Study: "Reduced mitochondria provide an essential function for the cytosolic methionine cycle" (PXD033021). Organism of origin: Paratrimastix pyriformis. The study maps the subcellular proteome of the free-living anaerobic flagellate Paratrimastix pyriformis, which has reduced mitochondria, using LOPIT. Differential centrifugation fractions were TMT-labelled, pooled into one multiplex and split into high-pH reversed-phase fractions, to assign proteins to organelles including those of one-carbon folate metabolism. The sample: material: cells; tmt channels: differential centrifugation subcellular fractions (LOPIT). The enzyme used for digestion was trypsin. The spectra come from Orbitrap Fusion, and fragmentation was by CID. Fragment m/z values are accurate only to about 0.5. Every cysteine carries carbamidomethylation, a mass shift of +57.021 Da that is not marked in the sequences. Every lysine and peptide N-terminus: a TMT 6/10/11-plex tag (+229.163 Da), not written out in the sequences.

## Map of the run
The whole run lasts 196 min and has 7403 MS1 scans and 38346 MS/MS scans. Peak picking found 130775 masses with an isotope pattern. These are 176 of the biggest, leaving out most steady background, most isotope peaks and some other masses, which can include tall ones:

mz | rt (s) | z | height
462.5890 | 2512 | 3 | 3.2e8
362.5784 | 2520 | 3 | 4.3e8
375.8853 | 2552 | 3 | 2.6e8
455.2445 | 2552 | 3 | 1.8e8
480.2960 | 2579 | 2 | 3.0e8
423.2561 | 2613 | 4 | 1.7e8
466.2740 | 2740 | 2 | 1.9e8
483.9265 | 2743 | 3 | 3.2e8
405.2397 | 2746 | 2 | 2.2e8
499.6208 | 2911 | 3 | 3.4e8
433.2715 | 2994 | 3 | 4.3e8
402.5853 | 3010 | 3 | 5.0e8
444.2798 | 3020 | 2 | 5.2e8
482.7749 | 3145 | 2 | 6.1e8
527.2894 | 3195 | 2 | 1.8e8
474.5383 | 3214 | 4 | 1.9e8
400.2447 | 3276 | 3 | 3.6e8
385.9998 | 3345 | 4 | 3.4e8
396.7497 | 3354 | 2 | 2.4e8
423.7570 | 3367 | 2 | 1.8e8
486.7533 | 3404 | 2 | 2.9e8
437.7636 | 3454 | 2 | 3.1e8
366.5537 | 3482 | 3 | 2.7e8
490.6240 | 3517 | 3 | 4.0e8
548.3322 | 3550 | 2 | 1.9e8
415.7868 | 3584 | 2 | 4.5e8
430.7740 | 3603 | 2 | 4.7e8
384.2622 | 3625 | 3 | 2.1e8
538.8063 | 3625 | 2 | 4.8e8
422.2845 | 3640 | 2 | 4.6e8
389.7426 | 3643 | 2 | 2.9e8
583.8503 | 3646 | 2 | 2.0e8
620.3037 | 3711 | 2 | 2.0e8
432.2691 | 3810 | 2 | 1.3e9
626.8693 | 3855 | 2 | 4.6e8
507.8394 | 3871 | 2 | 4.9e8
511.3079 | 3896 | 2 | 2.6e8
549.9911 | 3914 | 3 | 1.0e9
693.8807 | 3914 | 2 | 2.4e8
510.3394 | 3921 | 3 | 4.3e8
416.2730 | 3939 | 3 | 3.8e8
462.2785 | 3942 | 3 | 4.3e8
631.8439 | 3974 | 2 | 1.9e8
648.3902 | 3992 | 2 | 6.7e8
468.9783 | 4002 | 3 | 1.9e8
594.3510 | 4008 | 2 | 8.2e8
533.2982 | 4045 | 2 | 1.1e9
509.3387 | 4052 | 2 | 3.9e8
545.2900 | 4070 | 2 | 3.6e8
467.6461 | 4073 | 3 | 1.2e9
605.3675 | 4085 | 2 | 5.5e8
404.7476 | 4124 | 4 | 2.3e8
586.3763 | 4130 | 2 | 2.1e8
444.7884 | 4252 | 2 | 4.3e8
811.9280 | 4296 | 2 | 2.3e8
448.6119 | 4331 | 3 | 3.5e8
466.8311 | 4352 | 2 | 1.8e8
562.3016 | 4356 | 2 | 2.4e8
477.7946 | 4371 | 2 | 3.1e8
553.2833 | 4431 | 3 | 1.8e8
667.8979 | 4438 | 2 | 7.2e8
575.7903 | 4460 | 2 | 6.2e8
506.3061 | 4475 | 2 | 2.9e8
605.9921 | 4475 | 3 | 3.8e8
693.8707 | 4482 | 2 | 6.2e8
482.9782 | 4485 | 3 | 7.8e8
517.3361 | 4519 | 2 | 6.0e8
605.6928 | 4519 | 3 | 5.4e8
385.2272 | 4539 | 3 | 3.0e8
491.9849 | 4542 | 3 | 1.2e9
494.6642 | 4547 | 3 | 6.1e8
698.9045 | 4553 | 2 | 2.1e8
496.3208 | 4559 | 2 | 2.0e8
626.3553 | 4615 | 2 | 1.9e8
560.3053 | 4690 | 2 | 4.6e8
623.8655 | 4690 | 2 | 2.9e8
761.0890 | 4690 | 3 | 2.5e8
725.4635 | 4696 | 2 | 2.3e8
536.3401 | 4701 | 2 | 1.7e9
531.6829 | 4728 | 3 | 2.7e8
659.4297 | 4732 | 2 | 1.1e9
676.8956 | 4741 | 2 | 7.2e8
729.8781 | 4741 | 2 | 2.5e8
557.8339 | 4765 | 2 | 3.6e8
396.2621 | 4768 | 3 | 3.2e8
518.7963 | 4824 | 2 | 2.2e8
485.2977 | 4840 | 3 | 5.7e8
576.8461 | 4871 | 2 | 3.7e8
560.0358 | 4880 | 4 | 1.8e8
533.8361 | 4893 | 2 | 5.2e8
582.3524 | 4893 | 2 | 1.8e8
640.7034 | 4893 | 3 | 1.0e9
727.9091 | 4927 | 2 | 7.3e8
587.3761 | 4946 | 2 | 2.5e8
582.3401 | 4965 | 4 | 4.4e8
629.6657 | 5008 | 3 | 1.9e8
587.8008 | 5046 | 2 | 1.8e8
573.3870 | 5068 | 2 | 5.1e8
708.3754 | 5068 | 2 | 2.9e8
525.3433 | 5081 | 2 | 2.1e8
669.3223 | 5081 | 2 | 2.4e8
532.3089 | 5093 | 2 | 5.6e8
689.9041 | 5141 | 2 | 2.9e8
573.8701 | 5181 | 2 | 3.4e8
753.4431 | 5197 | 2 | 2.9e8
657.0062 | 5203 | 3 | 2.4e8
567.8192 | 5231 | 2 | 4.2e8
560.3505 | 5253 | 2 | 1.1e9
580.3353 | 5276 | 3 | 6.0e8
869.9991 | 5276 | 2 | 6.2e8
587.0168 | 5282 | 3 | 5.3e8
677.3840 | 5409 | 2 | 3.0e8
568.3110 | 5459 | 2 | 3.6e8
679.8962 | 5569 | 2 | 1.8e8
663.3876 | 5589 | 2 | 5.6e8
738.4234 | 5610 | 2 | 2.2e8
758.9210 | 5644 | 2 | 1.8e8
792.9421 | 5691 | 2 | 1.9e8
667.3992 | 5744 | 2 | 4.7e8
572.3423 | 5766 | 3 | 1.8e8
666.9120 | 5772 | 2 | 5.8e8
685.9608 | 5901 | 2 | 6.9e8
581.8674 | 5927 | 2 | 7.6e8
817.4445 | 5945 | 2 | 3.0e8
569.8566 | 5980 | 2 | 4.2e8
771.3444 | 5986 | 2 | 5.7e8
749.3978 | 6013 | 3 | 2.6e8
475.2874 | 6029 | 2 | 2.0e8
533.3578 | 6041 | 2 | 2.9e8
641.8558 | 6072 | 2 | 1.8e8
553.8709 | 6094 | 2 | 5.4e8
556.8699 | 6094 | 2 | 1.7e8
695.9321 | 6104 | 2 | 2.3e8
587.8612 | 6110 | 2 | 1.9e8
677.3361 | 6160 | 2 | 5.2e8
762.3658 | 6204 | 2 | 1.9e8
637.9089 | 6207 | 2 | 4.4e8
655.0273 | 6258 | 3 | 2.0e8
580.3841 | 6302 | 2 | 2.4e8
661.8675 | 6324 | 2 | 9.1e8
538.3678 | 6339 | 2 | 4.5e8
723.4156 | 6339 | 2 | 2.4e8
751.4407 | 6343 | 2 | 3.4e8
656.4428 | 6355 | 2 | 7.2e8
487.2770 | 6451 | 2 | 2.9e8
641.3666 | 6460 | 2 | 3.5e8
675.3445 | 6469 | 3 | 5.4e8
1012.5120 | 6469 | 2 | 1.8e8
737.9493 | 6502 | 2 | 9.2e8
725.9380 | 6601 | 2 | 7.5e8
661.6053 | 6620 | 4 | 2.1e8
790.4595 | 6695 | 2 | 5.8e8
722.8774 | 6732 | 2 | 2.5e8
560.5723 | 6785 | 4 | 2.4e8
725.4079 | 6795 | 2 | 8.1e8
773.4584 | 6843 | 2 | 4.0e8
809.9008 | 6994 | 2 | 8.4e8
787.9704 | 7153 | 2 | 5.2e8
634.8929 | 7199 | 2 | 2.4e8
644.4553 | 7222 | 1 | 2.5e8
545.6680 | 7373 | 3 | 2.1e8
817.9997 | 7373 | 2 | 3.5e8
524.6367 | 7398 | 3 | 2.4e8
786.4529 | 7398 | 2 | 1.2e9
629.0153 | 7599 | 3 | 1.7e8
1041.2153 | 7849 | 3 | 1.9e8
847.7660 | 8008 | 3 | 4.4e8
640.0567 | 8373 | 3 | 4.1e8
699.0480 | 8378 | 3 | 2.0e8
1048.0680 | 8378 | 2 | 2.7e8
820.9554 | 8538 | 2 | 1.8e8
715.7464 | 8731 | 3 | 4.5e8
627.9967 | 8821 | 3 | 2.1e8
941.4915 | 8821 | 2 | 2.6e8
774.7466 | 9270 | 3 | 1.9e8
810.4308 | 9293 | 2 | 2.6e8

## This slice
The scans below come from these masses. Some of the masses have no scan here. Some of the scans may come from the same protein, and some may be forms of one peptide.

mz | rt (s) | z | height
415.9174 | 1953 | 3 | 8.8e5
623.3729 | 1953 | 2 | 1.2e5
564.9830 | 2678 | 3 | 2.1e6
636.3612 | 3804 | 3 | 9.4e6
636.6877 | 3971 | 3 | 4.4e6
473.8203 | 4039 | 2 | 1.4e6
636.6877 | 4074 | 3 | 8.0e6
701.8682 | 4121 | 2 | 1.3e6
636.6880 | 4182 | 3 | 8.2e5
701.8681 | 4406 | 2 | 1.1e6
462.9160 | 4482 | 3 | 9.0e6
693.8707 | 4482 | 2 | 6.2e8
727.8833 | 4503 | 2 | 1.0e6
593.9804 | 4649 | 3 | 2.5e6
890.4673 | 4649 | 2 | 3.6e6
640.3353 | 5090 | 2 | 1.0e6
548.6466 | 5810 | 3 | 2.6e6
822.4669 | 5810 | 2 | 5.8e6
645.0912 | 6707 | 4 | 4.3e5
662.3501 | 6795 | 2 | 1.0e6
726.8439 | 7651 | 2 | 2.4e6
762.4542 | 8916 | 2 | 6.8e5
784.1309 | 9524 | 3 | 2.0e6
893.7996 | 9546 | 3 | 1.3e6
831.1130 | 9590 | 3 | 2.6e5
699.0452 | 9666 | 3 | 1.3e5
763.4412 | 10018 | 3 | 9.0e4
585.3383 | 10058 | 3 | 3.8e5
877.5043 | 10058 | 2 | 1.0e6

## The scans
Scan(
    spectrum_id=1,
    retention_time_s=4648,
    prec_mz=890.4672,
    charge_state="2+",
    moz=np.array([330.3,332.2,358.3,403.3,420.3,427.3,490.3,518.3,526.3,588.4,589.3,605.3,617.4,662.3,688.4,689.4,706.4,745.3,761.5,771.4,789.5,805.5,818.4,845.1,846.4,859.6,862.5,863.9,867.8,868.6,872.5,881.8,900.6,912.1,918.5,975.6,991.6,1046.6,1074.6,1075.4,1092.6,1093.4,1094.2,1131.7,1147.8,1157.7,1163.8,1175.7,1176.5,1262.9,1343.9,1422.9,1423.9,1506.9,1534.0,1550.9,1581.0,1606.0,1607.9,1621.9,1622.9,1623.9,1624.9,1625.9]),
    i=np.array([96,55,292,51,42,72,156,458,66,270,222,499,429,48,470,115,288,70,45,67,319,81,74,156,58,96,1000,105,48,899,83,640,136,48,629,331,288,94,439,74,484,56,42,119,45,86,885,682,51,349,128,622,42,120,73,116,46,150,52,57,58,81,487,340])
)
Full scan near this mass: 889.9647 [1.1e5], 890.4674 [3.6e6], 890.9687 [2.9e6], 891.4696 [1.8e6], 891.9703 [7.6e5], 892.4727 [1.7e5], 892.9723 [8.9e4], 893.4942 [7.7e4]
Shortlist:
* QCVATEGVTPAYVR 0.99
Assignments: a1 at 330.3, b1 at 358.3, y7 2+ at 403.3, y3-NH3 at 420.3, a2 or y4-H2O at 490.3, b2 at 518.3, y5-NH3 at 588.4, y5 at 605.3, b3 at 617.4, b4 at 688.4, y6 at 706.4, a5 at 761.5, b5-H2O at 771.4, b5 at 789.5, y7 at 805.5, y8 at 862.5, parent-H2O 2+ at 881.8, b6-H2O at 900.6, b6 at 918.5, b7 at 975.6, y9 at 991.6, a8 at 1046.6, b8 at 1074.6, y10 at 1092.6, b9-H2O at 1157.7, y11 at 1163.8, b9 at 1175.7, y12 at 1262.9, b11 at 1343.9, y13 at 1422.9, y13 isotope at 1423.9, b12 at 1506.9, b13 at 1606.0

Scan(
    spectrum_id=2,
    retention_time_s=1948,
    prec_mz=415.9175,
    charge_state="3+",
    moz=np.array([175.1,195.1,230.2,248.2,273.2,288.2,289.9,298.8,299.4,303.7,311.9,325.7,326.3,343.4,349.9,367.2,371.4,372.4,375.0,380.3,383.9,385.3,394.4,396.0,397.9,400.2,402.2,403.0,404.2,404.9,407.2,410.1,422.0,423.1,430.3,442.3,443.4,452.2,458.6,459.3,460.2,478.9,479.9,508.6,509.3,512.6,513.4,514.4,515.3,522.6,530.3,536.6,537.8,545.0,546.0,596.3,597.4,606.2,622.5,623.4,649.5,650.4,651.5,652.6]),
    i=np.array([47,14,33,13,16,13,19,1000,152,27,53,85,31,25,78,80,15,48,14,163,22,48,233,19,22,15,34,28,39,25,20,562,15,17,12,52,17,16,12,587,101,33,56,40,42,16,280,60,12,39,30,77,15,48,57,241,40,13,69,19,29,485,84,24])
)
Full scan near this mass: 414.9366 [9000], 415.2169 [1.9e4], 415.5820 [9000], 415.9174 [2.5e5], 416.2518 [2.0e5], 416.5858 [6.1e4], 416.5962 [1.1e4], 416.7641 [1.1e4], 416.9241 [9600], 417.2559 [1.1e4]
Shortlist:
* IVAHHGNIR 0.99
Assignments: y1 at 175.1, y4 2+ at 230.2, y5 2+ at 298.8, b4 2+ at 325.7, b1 at 343.4, y6 2+ at 367.2, b5 2+ at 394.4, y3 at 402.2, parent-H2O 3+ at 410.1, y4 at 459.3, y4 isotope at 460.2, b7 2+ at 479.9, b3 at 513.4, b3 isotope at 514.4, y5 at 596.3, y5 isotope at 597.4, b4 at 650.4, b4 isotope at 651.5

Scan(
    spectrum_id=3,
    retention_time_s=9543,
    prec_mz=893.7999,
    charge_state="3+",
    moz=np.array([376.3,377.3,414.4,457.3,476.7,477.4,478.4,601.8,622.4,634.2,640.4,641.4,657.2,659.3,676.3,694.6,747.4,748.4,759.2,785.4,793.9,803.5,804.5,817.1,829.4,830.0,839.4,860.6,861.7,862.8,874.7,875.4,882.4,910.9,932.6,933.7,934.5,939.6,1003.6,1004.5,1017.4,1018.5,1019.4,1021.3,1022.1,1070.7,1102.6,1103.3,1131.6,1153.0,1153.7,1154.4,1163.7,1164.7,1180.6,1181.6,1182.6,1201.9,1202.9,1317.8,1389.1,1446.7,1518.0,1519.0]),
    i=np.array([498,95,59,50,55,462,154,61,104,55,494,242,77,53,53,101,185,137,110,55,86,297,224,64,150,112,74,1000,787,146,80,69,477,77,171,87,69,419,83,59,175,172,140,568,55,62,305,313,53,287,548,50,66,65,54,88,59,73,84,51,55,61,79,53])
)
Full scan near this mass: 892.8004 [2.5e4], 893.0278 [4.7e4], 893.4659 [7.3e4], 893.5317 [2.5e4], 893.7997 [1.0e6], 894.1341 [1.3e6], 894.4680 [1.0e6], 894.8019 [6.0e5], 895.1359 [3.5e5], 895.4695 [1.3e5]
Shortlist:
* AIGYIIPLMDAECAEYYTK 0.99
Assignments: y1 at 376.3, y1 isotope at 377.3, b2 at 414.4, y2 at 477.4, y2 isotope at 478.4, y3-H2O at 622.4, y3 at 640.4, y3 isotope at 641.4, b11 2+ at 694.6, b5 at 747.4, b12 2+ at 759.2, y4 at 803.5, b13-H2O 2+ at 830.0, b6 at 860.6, b14 2+ at 874.7, y5 at 932.6, y5 isotope at 933.7, y6 at 1003.6, y6 isotope at 1004.5, b8 at 1070.7, b18 2+ at 1153.0, y7 at 1163.7

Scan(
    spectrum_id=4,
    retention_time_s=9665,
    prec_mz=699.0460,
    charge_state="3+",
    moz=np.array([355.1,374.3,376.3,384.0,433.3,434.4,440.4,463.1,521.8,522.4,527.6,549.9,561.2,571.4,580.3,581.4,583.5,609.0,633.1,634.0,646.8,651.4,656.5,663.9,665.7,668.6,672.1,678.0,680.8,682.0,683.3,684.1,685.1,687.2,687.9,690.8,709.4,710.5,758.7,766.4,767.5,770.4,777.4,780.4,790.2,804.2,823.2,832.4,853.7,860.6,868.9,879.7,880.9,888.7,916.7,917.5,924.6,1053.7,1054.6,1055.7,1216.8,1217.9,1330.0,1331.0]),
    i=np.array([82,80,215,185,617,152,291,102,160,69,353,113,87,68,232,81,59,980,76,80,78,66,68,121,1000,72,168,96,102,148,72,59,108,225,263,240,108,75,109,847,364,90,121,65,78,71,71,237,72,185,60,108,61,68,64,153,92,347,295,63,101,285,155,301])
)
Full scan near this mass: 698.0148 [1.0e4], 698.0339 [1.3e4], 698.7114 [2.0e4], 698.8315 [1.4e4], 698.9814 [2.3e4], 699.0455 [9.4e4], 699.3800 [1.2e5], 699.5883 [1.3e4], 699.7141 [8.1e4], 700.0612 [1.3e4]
Shortlist:
* SLSFLFEYIGEM(+15.99)GK 0.99
Assignments: y4 2+ at 355.1, y1 at 376.3, y2 at 433.3, y2 isotope at 434.4, y6 2+ at 440.4, y7 2+ at 521.8, b7 2+ at 527.6, y3 at 580.3, y3 isotope at 581.4, b8 2+ at 609.0, b9-H2O 2+ at 656.5, b9 2+ at 665.7, b10-H2O 2+ at 685.1, y4 at 709.4, b11 2+ at 758.7, y5 at 766.4, y5 isotope at 767.5, b5 at 777.4, y11 2+ at 790.2, b13 2+ at 860.6, b6 at 924.6, b7 at 1053.7, b7 isotope at 1054.6, b8 at 1216.8

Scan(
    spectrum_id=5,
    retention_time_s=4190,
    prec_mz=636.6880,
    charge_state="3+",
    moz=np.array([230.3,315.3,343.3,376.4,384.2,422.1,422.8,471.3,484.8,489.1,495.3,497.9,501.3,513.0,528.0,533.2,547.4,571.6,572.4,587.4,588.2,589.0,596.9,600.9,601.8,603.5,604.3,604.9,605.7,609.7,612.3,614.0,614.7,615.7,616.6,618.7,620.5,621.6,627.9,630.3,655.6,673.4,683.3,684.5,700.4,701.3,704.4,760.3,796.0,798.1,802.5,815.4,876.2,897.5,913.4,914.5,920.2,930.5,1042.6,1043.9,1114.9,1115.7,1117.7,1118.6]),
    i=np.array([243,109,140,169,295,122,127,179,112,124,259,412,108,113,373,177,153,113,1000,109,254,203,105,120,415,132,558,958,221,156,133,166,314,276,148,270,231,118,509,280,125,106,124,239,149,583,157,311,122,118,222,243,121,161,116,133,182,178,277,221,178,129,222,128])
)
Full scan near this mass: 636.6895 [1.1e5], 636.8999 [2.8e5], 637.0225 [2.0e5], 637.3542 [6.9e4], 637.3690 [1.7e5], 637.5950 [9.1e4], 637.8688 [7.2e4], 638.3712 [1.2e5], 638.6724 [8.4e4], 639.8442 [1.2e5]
Shortlist:
* LTVSHVQVNQ(+0.98)APTQR 0.60
* LTVSHVQVN(+0.98)QAPTQR 0.40
The fragments leave the site open.
Assignments, assuming the first: a1 at 315.3, b1 at 343.3, b5 2+ at 384.2, b7 2+ at 497.9, y4 at 501.3, b8 2+ at 547.4, y10 2+ at 571.6, y5 at 572.4, b9 2+ at 604.3, y12 2+ or y6-H2O at 683.3, y6 at 701.3, b11 2+ at 704.4, y7 at 815.4, y8 at 914.5, y9 at 1042.6

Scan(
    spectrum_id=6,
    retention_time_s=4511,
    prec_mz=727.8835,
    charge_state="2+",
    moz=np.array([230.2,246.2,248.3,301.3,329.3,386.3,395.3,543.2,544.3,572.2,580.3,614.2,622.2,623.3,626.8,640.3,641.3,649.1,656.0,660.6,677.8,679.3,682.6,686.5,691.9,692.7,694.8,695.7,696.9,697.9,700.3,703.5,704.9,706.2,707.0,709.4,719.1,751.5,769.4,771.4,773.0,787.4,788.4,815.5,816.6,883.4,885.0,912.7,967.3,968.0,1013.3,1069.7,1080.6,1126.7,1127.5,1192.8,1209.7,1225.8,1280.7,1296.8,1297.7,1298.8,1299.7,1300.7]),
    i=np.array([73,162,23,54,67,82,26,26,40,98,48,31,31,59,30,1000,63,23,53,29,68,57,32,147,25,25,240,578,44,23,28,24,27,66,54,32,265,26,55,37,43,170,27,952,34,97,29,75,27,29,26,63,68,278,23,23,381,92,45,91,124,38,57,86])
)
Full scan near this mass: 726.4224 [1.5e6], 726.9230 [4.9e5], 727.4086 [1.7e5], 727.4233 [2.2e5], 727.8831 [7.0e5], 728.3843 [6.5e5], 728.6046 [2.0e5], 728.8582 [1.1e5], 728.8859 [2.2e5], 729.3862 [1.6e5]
Shortlist:
* VGWNEPPAEAR 0.99
Assignments: y2 at 246.2, a1 at 301.3, b1 at 329.3, b2 at 386.3, a3 at 544.3, b3 at 572.2, y6-NH3 at 623.3, y6 at 640.3, y6 isotope at 641.3, b4 at 686.5, parent-H2O 2+ at 719.1, y7-H2O at 751.5, y7 at 769.4, a5 at 787.4, b5 at 815.5, b5 isotope at 816.6, y8 at 883.4, b6 at 912.7, y9 at 1069.7, b8 at 1080.6, y10 at 1126.7, y10 isotope at 1127.5, b9-NH3 at 1192.8, b9 at 1209.7, b10 at 1280.7

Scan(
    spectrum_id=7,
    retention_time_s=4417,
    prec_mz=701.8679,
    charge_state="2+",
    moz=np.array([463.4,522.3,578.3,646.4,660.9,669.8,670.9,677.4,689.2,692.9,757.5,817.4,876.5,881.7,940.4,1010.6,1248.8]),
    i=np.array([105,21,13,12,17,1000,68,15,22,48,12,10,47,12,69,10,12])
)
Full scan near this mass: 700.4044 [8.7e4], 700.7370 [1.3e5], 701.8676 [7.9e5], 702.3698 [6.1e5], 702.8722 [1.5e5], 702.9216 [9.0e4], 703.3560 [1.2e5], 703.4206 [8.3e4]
Shortlist:
* YEGM(+15.99)VDSK 0.90
Assignments: y2 at 463.4, b2 at 522.3, y3 at 578.3, parent-H2O 2+ at 692.9, b6 at 940.4

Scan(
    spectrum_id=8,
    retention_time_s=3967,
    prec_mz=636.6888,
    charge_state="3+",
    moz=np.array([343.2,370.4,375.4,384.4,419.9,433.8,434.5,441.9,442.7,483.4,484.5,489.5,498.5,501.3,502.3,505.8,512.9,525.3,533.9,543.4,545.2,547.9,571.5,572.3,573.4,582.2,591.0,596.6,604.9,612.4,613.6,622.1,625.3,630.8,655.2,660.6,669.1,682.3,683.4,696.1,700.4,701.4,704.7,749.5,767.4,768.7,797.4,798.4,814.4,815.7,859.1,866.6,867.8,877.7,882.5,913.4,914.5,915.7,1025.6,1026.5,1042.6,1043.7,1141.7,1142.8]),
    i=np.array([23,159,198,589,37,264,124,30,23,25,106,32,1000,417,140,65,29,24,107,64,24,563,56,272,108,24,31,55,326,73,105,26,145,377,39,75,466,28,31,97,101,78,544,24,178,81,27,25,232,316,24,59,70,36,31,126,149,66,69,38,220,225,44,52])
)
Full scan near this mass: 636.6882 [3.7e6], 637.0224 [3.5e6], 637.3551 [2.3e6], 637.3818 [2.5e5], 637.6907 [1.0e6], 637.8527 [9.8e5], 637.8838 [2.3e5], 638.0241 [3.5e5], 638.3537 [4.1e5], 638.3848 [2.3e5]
Shortlist:
* LTVSHVQ(+0.98)VNQAPTQR 0.98
Assignments: b1 at 343.2, b5 2+ at 384.4, b6 2+ at 433.8, b7 2+ at 498.5, y4 at 501.3, y4 isotope at 502.3, b3 at 543.4, b8 2+ at 547.9, y10 2+ at 571.5, y5 at 572.3, y5 isotope at 573.4, b9 2+ at 604.9, b4-H2O at 612.4, parent-H2O 3+ at 630.8, b10 2+ at 669.1, y6 at 700.4, b11 2+ at 704.7, b5-H2O at 749.5, b5 at 767.4, y7-NH3 at 797.4, y7 at 814.4, b6 at 866.6, y8 at 913.4, y9 at 1042.6, y10 at 1141.7

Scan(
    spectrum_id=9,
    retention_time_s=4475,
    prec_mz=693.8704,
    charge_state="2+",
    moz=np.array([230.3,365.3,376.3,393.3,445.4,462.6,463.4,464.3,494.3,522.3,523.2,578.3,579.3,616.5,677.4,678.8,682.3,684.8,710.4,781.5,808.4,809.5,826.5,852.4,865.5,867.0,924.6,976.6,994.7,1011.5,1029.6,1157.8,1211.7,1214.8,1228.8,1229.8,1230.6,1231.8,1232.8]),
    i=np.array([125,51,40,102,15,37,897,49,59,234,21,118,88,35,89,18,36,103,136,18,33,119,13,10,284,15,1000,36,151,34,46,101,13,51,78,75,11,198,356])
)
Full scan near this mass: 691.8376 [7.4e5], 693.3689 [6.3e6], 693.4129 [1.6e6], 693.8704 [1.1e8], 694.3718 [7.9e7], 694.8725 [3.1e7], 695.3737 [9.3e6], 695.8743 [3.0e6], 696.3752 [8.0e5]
Against scan 7, this peptide measures about 15.99 Da lighter. The peaks in common include that scan's b2, y2 and y3. Moved by the same mass: that scan's b6 to 924.6.
Shortlist:
* YEGMVDSK 0.99
Assignments: a1 at 365.3, y1 at 376.3, b1 at 393.3, y2-H2O at 445.4, y2 at 463.4, y2 isotope at 464.3, a2 at 494.3, b2 at 522.3, b2 isotope at 523.2, y3 at 578.3, y4 at 677.4, a4 at 682.3, parent-H2O 2+ at 684.8, b4 at 710.4, y5 at 808.4, b5 at 809.5, y6 at 865.5, b6 at 924.6, y7-H2O at 976.6, y7 at 994.7, b7 at 1011.5

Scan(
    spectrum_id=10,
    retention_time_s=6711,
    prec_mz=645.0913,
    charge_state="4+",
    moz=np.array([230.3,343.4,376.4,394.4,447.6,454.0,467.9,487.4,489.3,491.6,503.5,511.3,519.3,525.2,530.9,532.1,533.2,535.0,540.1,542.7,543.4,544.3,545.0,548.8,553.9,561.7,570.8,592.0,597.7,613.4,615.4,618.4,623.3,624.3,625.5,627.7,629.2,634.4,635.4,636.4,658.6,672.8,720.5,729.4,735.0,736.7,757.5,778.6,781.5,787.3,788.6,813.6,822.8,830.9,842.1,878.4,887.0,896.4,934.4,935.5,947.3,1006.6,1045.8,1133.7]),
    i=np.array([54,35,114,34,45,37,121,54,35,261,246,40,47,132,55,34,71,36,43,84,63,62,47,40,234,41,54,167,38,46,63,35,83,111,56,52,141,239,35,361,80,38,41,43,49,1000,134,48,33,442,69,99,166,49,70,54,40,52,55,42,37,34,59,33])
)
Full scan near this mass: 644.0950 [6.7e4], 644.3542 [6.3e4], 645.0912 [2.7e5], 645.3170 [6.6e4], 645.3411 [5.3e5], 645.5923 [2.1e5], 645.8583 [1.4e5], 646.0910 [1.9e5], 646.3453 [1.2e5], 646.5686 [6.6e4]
Shortlist:
* WAQGDFATPETLHVHAADILR 0.95
Assignments: b6 2+ at 467.9, b2 at 487.4, y13 3+ at 491.6, b7 2+ at 503.5, y14 3+ at 525.2, b8 2+ at 553.9, b3 at 615.4, y11 2+ at 623.3, y17 3+ at 636.4, y13 2+ at 736.7, y14 2+ or b5 at 787.3, y15-H2O 2+ at 813.6, y15 2+ at 822.8, b6 at 934.4, b6 isotope at 935.5

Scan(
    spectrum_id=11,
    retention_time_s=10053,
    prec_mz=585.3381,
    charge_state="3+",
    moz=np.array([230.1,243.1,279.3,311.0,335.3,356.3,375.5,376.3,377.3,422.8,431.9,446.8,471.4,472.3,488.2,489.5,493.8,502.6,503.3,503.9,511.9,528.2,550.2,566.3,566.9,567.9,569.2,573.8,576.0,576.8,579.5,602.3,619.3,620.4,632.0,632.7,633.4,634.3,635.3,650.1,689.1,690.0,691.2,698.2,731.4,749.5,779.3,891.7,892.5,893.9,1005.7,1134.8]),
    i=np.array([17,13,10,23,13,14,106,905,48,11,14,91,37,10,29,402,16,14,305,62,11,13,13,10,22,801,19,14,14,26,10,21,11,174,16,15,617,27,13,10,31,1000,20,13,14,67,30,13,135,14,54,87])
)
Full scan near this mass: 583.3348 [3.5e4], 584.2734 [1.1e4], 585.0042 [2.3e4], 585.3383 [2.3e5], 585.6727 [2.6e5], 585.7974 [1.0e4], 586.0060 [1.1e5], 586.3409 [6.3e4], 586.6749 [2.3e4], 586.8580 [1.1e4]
Shortlist:
* ICFELLEMLK 0.99
Assignments: y3 2+ at 311.0, y4 2+ at 375.5, y1 at 376.3, y1 isotope at 377.3, b5 2+ at 446.8, y2-H2O at 471.4, y2-H2O isotope at 472.3, y6 2+ at 488.2, y2 at 489.5, b2 or b6 2+ at 503.3, b7 2+ at 567.9, y3-H2O at 602.3, y3 at 620.4, b8 2+ at 633.4, b9 2+ at 690.0, y4 at 749.5, b4 at 779.3, b5 at 892.5, b6 at 1005.7, b7 at 1134.8

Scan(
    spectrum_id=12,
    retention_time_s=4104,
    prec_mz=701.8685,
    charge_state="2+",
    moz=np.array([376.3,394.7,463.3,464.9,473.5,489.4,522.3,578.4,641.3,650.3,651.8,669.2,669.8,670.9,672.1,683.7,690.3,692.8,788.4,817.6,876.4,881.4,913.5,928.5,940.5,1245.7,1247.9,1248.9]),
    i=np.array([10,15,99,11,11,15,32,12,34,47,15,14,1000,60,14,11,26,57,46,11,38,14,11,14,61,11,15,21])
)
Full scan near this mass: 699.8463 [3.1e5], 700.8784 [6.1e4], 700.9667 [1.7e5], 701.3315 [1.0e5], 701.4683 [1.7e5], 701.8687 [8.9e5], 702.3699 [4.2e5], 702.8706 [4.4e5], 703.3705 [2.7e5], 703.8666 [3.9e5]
Same precursor as scan 7, but 5 min earlier. Recurring here: that scan's b2, b6, y2 and y3.
Shortlist:
* YEGM(+15.99)VDSK 0.90
Assignments: y1 at 376.3, y2 at 463.3, b2 at 522.3, y3 at 578.4, parent-H2O 2+ at 692.8, b6 at 940.5

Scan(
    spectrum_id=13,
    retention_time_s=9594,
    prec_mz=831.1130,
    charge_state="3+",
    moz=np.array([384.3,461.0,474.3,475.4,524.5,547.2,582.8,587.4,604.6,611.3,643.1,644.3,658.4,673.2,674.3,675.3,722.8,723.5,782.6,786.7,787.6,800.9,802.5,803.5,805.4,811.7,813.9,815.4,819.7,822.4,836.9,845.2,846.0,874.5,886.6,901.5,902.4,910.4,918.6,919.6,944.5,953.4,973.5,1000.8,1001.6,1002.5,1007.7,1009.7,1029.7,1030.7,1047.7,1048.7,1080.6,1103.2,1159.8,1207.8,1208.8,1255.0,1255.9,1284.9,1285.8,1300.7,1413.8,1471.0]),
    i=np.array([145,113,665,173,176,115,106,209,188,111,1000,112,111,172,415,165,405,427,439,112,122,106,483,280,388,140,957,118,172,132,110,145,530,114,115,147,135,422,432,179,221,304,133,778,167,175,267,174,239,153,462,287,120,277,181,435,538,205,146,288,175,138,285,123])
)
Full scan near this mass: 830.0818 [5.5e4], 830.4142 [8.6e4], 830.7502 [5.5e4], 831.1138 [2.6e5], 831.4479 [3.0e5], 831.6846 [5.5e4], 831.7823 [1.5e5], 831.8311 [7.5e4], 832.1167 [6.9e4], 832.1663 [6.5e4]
Shortlist:
* LVDTFIECPSAQVQSLWLR 0.99
Assignments: y3 at 474.3, y3 isotope at 475.4, y4 at 587.4, y11 2+ at 643.1, b4 at 658.4, y5 at 674.3, y5 isotope at 675.3, y12 2+ at 722.8, y13 2+ or b5-H2O at 787.6, y6 at 802.5, y6 isotope at 803.5, b5 at 805.4, y7 at 901.5, b6 at 918.6, b6 isotope at 919.6, b15 2+ at 953.4, b16-H2O 2+ at 1000.8, b16 2+ at 1009.7, y8 at 1029.7, y8 isotope at 1030.7, b7 at 1047.7, b7 isotope at 1048.7, b8 at 1207.8, y11 at 1284.9, y11 isotope at 1285.8

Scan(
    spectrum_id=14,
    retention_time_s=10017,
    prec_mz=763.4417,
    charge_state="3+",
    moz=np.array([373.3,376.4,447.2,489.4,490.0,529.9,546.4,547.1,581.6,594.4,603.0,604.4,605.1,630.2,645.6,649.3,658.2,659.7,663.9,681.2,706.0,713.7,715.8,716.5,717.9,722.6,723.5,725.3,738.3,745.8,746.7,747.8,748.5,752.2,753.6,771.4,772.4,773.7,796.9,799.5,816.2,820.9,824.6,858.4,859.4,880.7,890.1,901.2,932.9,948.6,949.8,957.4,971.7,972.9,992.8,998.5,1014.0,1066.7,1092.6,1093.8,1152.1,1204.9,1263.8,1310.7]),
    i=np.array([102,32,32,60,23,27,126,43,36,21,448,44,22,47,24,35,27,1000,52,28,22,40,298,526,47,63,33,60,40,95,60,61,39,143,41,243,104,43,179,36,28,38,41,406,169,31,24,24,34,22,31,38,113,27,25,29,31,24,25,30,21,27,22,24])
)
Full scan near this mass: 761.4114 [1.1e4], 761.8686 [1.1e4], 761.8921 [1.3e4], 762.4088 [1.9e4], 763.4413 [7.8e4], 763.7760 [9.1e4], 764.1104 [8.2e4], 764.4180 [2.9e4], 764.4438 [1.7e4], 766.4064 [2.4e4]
Shortlist:
* EAGPLVPVVLLLSPGEDPTR 0.90
Assignments: y3 at 373.3, b9 2+ at 546.4, b10 2+ at 603.0, b11 2+ at 659.7, b12 2+ at 716.5, y7 at 771.4, y7 isotope at 772.4, y15 2+ at 796.9, y8 at 858.4, y8 isotope at 859.4, y9 at 971.7, b8 at 992.8, b10 at 1204.9

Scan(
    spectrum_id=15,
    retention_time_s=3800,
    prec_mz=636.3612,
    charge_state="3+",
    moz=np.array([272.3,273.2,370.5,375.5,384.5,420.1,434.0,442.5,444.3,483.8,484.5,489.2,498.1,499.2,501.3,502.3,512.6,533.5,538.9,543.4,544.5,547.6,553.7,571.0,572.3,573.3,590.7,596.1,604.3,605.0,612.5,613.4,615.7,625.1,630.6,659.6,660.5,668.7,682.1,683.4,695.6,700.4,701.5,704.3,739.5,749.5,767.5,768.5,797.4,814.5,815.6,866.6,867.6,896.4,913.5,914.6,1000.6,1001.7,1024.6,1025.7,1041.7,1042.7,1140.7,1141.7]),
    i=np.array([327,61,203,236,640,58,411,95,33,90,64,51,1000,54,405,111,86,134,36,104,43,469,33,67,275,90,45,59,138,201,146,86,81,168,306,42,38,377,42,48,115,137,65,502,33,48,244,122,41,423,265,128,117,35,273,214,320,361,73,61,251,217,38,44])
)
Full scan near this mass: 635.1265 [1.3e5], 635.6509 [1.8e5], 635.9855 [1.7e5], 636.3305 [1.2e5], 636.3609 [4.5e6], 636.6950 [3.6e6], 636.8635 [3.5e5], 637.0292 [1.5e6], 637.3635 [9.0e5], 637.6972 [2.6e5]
Compared with scan 8, the neutral mass is about 0.98 Da lighter. The peaks in common include scan 8's b10 2+, b11 2+, y4, y5, y6, y7, y8 and y10 2+.
Shortlist:
* LTVSHVQVNQAPTQR 0.99
Assignments: b3 2+ at 272.3, b5 2+ at 384.5, b6 2+ at 434.0, b2 at 444.3, b7 2+ at 498.1, y4 at 501.3, y4 isotope at 502.3, b3 at 543.4, b3 isotope at 544.5, b8 2+ at 547.6, y10 2+ at 571.0, y5 at 572.3, y5 isotope at 573.3, b9 2+ at 604.3, b4-H2O at 612.5, b10 2+ at 668.7, y6 at 700.4, y6 isotope at 701.5, b11 2+ at 704.3, a5 at 739.5, b5-H2O at 749.5, b5 at 767.5, b5 isotope at 768.5, y7-NH3 at 797.4, y7 at 814.5, y7 isotope at 815.6, b6 at 866.6, y8-NH3 at 896.4, y8 at 913.5, y9-NH3 at 1024.6, y9 at 1041.7, y10 at 1140.7

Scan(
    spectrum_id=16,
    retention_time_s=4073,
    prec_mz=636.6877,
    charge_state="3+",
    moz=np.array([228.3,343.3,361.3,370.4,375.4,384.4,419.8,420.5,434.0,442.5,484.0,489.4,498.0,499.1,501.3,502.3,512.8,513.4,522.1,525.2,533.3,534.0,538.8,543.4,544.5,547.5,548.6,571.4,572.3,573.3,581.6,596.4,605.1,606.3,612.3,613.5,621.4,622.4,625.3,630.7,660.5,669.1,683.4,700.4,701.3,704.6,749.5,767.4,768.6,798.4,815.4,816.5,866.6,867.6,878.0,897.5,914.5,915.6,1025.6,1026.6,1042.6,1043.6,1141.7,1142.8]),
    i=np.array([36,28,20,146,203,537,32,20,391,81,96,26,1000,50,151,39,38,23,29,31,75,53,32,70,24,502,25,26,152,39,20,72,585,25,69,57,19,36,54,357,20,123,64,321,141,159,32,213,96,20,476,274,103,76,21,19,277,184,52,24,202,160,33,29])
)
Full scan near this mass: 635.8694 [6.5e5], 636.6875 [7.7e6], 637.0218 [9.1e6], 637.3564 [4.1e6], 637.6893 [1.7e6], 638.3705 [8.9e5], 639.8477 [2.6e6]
The same precursor as scan 8, but 2 min later. A modification may sit on another residue here, which would move the fragments between the two sites. Recurring here: scan 8's b10 2+, b11 2+, y4, y5, y6, y9, y10 and y10 2+.
Shortlist:
* LTVSHVQVN(+0.98)QAPTQR 0.85
* LTVSHVQVNQ(+0.98)APTQR 0.15
The fragments leave the site open.
Assignments, assuming the first: b1 at 343.3, b5-H2O 2+ at 375.4, b5 2+ at 384.4, b6 2+ at 434.0, b7 2+ at 498.0, y4 at 501.3, y4 isotope at 502.3, y9-H2O 2+ at 512.8, b3 at 543.4, b3 isotope at 544.5, b8 2+ at 547.5, y10 2+ at 571.4, y5 at 572.3, y5 isotope at 573.3, b9 2+ at 605.1, b4-H2O at 612.3, parent-H2O 3+ at 630.7, b10 2+ at 669.1, y6 at 700.4, y6 isotope at 701.3, b11 2+ at 704.6, b5-H2O at 749.5, b5 at 767.4, b5 isotope at 768.6, y7-NH3 at 798.4, y7 at 815.4, y7 isotope at 816.5, b6 at 866.6, y8 at 914.5, y8 isotope at 915.6, y9-NH3 at 1025.6, y9-NH3 isotope at 1026.6, y9 at 1042.6, y9 isotope at 1043.6, y10 at 1141.7, y10 isotope at 1142.8

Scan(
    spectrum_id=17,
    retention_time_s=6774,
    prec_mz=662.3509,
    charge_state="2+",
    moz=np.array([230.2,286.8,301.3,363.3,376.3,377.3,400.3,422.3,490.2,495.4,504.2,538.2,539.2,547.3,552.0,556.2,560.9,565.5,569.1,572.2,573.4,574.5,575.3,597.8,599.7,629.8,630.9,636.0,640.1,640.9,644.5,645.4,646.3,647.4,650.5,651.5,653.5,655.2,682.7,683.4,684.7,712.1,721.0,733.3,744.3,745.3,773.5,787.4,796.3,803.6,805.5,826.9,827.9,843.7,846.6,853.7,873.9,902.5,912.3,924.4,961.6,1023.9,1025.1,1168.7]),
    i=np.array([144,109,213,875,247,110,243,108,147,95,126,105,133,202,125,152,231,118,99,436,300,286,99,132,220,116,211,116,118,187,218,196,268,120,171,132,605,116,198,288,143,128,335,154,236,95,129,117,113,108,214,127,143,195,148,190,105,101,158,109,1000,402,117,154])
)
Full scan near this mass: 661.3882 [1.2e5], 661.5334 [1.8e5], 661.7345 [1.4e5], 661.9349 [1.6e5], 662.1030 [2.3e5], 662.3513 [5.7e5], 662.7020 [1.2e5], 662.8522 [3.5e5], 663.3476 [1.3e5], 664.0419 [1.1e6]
Shortlist:
* AVFDAIDGMR 0.98
Assignments: b1 at 301.3, y3 at 363.3, b2 at 400.3, b3 at 547.3, b4-H2O at 644.5, parent-H2O 2+ at 653.5, b6 at 846.6, y8 at 924.4, b7 at 961.6

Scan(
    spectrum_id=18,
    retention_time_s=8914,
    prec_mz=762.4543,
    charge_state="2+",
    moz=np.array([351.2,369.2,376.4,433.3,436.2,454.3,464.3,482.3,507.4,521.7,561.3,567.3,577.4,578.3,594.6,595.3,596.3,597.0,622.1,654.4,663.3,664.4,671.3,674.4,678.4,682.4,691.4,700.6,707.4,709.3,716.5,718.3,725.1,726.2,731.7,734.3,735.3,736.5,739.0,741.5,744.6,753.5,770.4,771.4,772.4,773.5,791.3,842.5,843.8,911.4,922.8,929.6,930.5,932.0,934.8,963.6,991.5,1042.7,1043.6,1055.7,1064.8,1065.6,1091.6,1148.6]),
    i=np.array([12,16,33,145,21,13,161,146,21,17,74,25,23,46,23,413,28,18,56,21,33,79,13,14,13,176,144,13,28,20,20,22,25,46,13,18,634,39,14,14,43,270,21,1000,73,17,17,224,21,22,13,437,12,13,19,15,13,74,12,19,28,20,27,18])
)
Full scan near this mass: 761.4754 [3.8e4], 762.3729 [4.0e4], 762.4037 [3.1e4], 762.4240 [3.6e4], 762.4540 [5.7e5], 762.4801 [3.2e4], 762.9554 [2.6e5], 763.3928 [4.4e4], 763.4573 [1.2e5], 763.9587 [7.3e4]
Shortlist: no reliable match

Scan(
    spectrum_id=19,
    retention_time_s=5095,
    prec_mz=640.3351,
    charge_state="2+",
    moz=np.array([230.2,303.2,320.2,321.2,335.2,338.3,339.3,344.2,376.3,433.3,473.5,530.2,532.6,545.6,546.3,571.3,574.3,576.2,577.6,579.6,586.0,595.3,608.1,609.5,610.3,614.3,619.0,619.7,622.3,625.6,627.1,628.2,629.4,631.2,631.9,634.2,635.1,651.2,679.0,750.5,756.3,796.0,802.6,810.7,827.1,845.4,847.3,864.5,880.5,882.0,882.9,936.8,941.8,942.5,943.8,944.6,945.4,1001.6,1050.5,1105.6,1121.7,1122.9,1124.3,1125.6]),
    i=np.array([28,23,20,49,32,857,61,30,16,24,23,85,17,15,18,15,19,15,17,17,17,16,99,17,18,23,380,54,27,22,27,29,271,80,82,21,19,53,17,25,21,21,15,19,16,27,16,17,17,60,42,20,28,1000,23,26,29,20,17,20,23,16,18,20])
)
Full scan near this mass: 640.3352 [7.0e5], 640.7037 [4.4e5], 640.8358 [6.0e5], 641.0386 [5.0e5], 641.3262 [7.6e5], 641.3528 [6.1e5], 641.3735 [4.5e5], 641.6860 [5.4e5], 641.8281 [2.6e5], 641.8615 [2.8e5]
Shortlist:
* NWVPTDYR 0.80
Assignments: y2-NH3 at 321.2, y2 at 338.3, b1 at 344.2, b2 at 530.2, b3 at 629.4, parent-H2O 2+ at 631.2, y5-NH3 at 634.2, y5 at 651.2, y6 at 750.5, b6 at 942.5, b7 at 1105.6

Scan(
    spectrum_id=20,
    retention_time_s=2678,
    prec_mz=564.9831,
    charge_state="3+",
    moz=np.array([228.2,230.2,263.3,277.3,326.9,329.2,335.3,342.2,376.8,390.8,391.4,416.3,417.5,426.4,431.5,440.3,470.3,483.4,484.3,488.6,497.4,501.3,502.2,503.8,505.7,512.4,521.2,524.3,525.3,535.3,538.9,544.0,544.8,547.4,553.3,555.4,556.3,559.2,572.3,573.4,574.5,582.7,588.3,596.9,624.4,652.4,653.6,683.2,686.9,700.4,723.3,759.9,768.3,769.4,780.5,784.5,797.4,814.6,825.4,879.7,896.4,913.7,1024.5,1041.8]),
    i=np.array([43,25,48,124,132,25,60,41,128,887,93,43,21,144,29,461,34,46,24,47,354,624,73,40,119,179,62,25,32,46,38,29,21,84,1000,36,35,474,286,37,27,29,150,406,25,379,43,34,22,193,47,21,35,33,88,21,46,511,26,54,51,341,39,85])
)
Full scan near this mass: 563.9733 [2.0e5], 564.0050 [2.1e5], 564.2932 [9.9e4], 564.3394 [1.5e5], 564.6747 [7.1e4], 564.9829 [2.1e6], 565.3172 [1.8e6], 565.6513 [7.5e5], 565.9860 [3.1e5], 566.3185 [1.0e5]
Compared with scan 15, this peptide measures about 214.13 Da lighter. The peaks in common include that scan's y4, y5 and y6. Moved by the same mass, divided by the ion's charge: that scan's b3 to 329.2 (b1 here), b5 to 553.3 (b3 here), b5 2+ to 277.3 (b3 2+ here), b6 to 652.4 (b4 here), b6 2+ to 326.9 (b4 2+ here).
Shortlist:
* VSHVQVNQAPTQR 0.99
Assignments: b3 2+ at 277.3, b4 2+ at 326.9, b1 at 329.2, b5 2+ at 390.8, b2 at 416.3, b6 2+ at 440.3, b7 2+ at 497.4, y4 at 501.3, y4 isotope at 502.2, y9-H2O 2+ at 512.4, y9 2+ at 521.2, a3 at 525.3, b3-H2O at 535.3, b3 at 553.3, parent-H2O 3+ at 559.2, y5 at 572.3, y5 isotope at 573.4, b9-H2O 2+ or b9-NH3 2+ at 588.3, b9 2+ at 596.9, a4 at 624.4, b4 at 652.4, b4 isotope at 653.6, y6 at 700.4, b12 2+ at 759.9, b5 at 780.5, y7-NH3 at 797.4, b6 at 879.7, y8-NH3 at 896.4, y9-NH3 at 1024.5

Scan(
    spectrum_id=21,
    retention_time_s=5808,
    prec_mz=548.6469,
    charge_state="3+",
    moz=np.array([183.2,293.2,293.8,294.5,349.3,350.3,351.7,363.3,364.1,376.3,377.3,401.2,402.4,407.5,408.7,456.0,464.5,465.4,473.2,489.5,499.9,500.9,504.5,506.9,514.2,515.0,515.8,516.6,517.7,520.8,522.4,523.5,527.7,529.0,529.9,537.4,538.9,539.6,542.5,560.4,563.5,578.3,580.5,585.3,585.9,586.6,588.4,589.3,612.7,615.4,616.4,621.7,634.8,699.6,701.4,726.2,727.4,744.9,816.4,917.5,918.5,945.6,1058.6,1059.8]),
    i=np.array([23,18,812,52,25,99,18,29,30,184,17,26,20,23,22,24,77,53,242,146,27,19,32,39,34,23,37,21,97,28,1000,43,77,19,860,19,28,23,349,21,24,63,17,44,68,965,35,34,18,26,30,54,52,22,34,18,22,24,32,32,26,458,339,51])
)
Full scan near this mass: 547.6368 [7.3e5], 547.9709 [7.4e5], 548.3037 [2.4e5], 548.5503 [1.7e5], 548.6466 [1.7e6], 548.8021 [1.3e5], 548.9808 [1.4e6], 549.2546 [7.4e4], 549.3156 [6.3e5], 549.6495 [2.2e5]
Shortlist:
* EVNEDELPLK 0.99
Assignments: y3 2+ at 293.8, y4 2+ at 350.3, y1 at 376.3, y1 isotope at 377.3, y2 at 489.5, b7 2+ at 529.9, y3 at 586.6, y4 at 699.6, b4 at 701.4, b6 at 945.6, b7 at 1058.6, b7 isotope at 1059.8

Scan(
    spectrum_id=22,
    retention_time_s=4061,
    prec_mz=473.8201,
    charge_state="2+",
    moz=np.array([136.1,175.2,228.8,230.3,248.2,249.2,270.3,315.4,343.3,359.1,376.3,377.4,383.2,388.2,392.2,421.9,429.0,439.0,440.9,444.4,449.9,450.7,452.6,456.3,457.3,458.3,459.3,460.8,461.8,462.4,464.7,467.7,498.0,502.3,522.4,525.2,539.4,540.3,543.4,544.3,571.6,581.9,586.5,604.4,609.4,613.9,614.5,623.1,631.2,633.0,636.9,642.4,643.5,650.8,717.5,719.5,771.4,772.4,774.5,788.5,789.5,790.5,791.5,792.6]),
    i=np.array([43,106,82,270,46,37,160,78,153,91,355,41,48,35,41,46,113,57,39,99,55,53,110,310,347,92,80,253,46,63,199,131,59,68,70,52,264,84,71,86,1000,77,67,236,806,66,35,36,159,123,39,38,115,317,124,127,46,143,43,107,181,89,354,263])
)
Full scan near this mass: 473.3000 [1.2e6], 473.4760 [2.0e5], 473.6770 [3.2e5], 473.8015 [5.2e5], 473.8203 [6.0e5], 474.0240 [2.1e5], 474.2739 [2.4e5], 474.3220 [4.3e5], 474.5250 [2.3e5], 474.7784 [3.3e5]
Shortlist: none found

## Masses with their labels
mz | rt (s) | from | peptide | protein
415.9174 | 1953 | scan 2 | IVAHHGNIR | SUMO-activating enzyme subunit uba-2 (A0ABQ8UUE8)
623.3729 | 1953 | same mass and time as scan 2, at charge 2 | IVAHHGNIR | SUMO-activating enzyme subunit uba-2 (A0ABQ8UUE8)
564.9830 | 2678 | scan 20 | VSHVQVNQAPTQR | 60S ribosomal protein L17 (A0ABQ8UDM6)
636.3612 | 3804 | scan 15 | LTVSHVQVNQAPTQR | 60S ribosomal protein L17 (A0ABQ8UDM6)
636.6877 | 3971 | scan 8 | LTVSHVQ(+0.98)VNQAPTQR | 60S ribosomal protein L17 (A0ABQ8UDM6)
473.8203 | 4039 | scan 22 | no label | -
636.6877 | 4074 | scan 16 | LTVSHVQVN(+0.98)QAPTQR (site uncertain) | 60S ribosomal protein L17 (A0ABQ8UDM6)
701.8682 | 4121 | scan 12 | YEGM(+15.99)VDSK | 60S ribosomal protein L17 (A0ABQ8UDM6)
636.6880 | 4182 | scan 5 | LTVSHVQVNQ(+0.98)APTQR (site uncertain) | 60S ribosomal protein L17 (A0ABQ8UDM6)
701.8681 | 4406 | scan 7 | YEGM(+15.99)VDSK | 60S ribosomal protein L17 (A0ABQ8UDM6)
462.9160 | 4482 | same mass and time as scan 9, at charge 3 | YEGMVDSK | 60S ribosomal protein L17 (A0ABQ8UDM6)
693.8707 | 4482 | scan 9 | YEGMVDSK | 60S ribosomal protein L17 (A0ABQ8UDM6)
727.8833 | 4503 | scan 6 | VGWNEPPAEAR | alpha-1,6-mannosyl-glycoprotein 6-beta-N-acetylglucosaminyltransferase (A0ABQ8UUD4)
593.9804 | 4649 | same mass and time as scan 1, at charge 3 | QCVATEGVTPAYVR | Splicing factor 3B subunit 1 (A0ABQ8UEZ7)
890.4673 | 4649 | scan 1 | QCVATEGVTPAYVR | Splicing factor 3B subunit 1 (A0ABQ8UEZ7)
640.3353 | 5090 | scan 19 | NWVPTDYR (uncertain) | alpha-1,6-mannosyl-glycoprotein 6-beta-N-acetylglucosaminyltransferase (A0ABQ8UUD4), if the peptide is right
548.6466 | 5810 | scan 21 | EVNEDELPLK | Splicing factor 3B subunit 1 (A0ABQ8UEZ7)
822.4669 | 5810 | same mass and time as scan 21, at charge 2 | EVNEDELPLK | Splicing factor 3B subunit 1 (A0ABQ8UEZ7)
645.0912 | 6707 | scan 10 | WAQGDFATPETLHVHAADILR | SUMO-activating enzyme subunit uba-2 (A0ABQ8UUE8)
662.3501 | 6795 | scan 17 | AVFDAIDGMR | Splicing factor 3B subunit 1 (A0ABQ8UEZ7)
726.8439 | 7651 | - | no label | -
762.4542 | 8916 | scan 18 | no label | -
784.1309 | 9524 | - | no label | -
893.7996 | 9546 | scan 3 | AIGYIIPLMDAECAEYYTK | Splicing factor 3B subunit 1 (A0ABQ8UEZ7)
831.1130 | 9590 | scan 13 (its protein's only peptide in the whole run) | LVDTFIECPSAQVQSLWLR | Uncharacterized protein (A0ABQ8UNV4) (rests on one peptide)
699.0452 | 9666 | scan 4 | SLSFLFEYIGEM(+15.99)GK | Splicing factor 3B subunit 1 (A0ABQ8UEZ7)
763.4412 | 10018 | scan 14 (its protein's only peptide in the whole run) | EAGPLVPVVLLLSPGEDPTR | Dynein heavy chain 1 (A0ABQ8U8N1) (rests on one peptide)
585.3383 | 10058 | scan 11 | ICFELLEMLK | Splicing factor 3B subunit 1 (A0ABQ8UEZ7)
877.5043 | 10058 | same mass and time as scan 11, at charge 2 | ICFELLEMLK | Splicing factor 3B subunit 1 (A0ABQ8UEZ7)

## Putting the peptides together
- Scans 1, 3, 4, 11, 17 and 21: 6 peptides of Splicing factor 3B subunit 1 (PAPYR_8984, A0ABQ8UEZ7). These scans cover residues 21-30, 289-307, 334-347, 612-621, 704-717 and 783-792 of its 858 residues.
- Scans 2 and 10: 2 peptides of SUMO-activating enzyme subunit uba-2 (PAPYR_766, A0ABQ8UUE8). These scans cover residues 558-566 and 692-712 of its 1113 residues.
- Scans 5, 7, 8, 9, 12, 15, 16 and 20: 3 peptides of 60S ribosomal protein L17 (PAPYR_9560, A0ABQ8UDM6). These scans cover residues 12-19 and 118-132 of its 170 residues.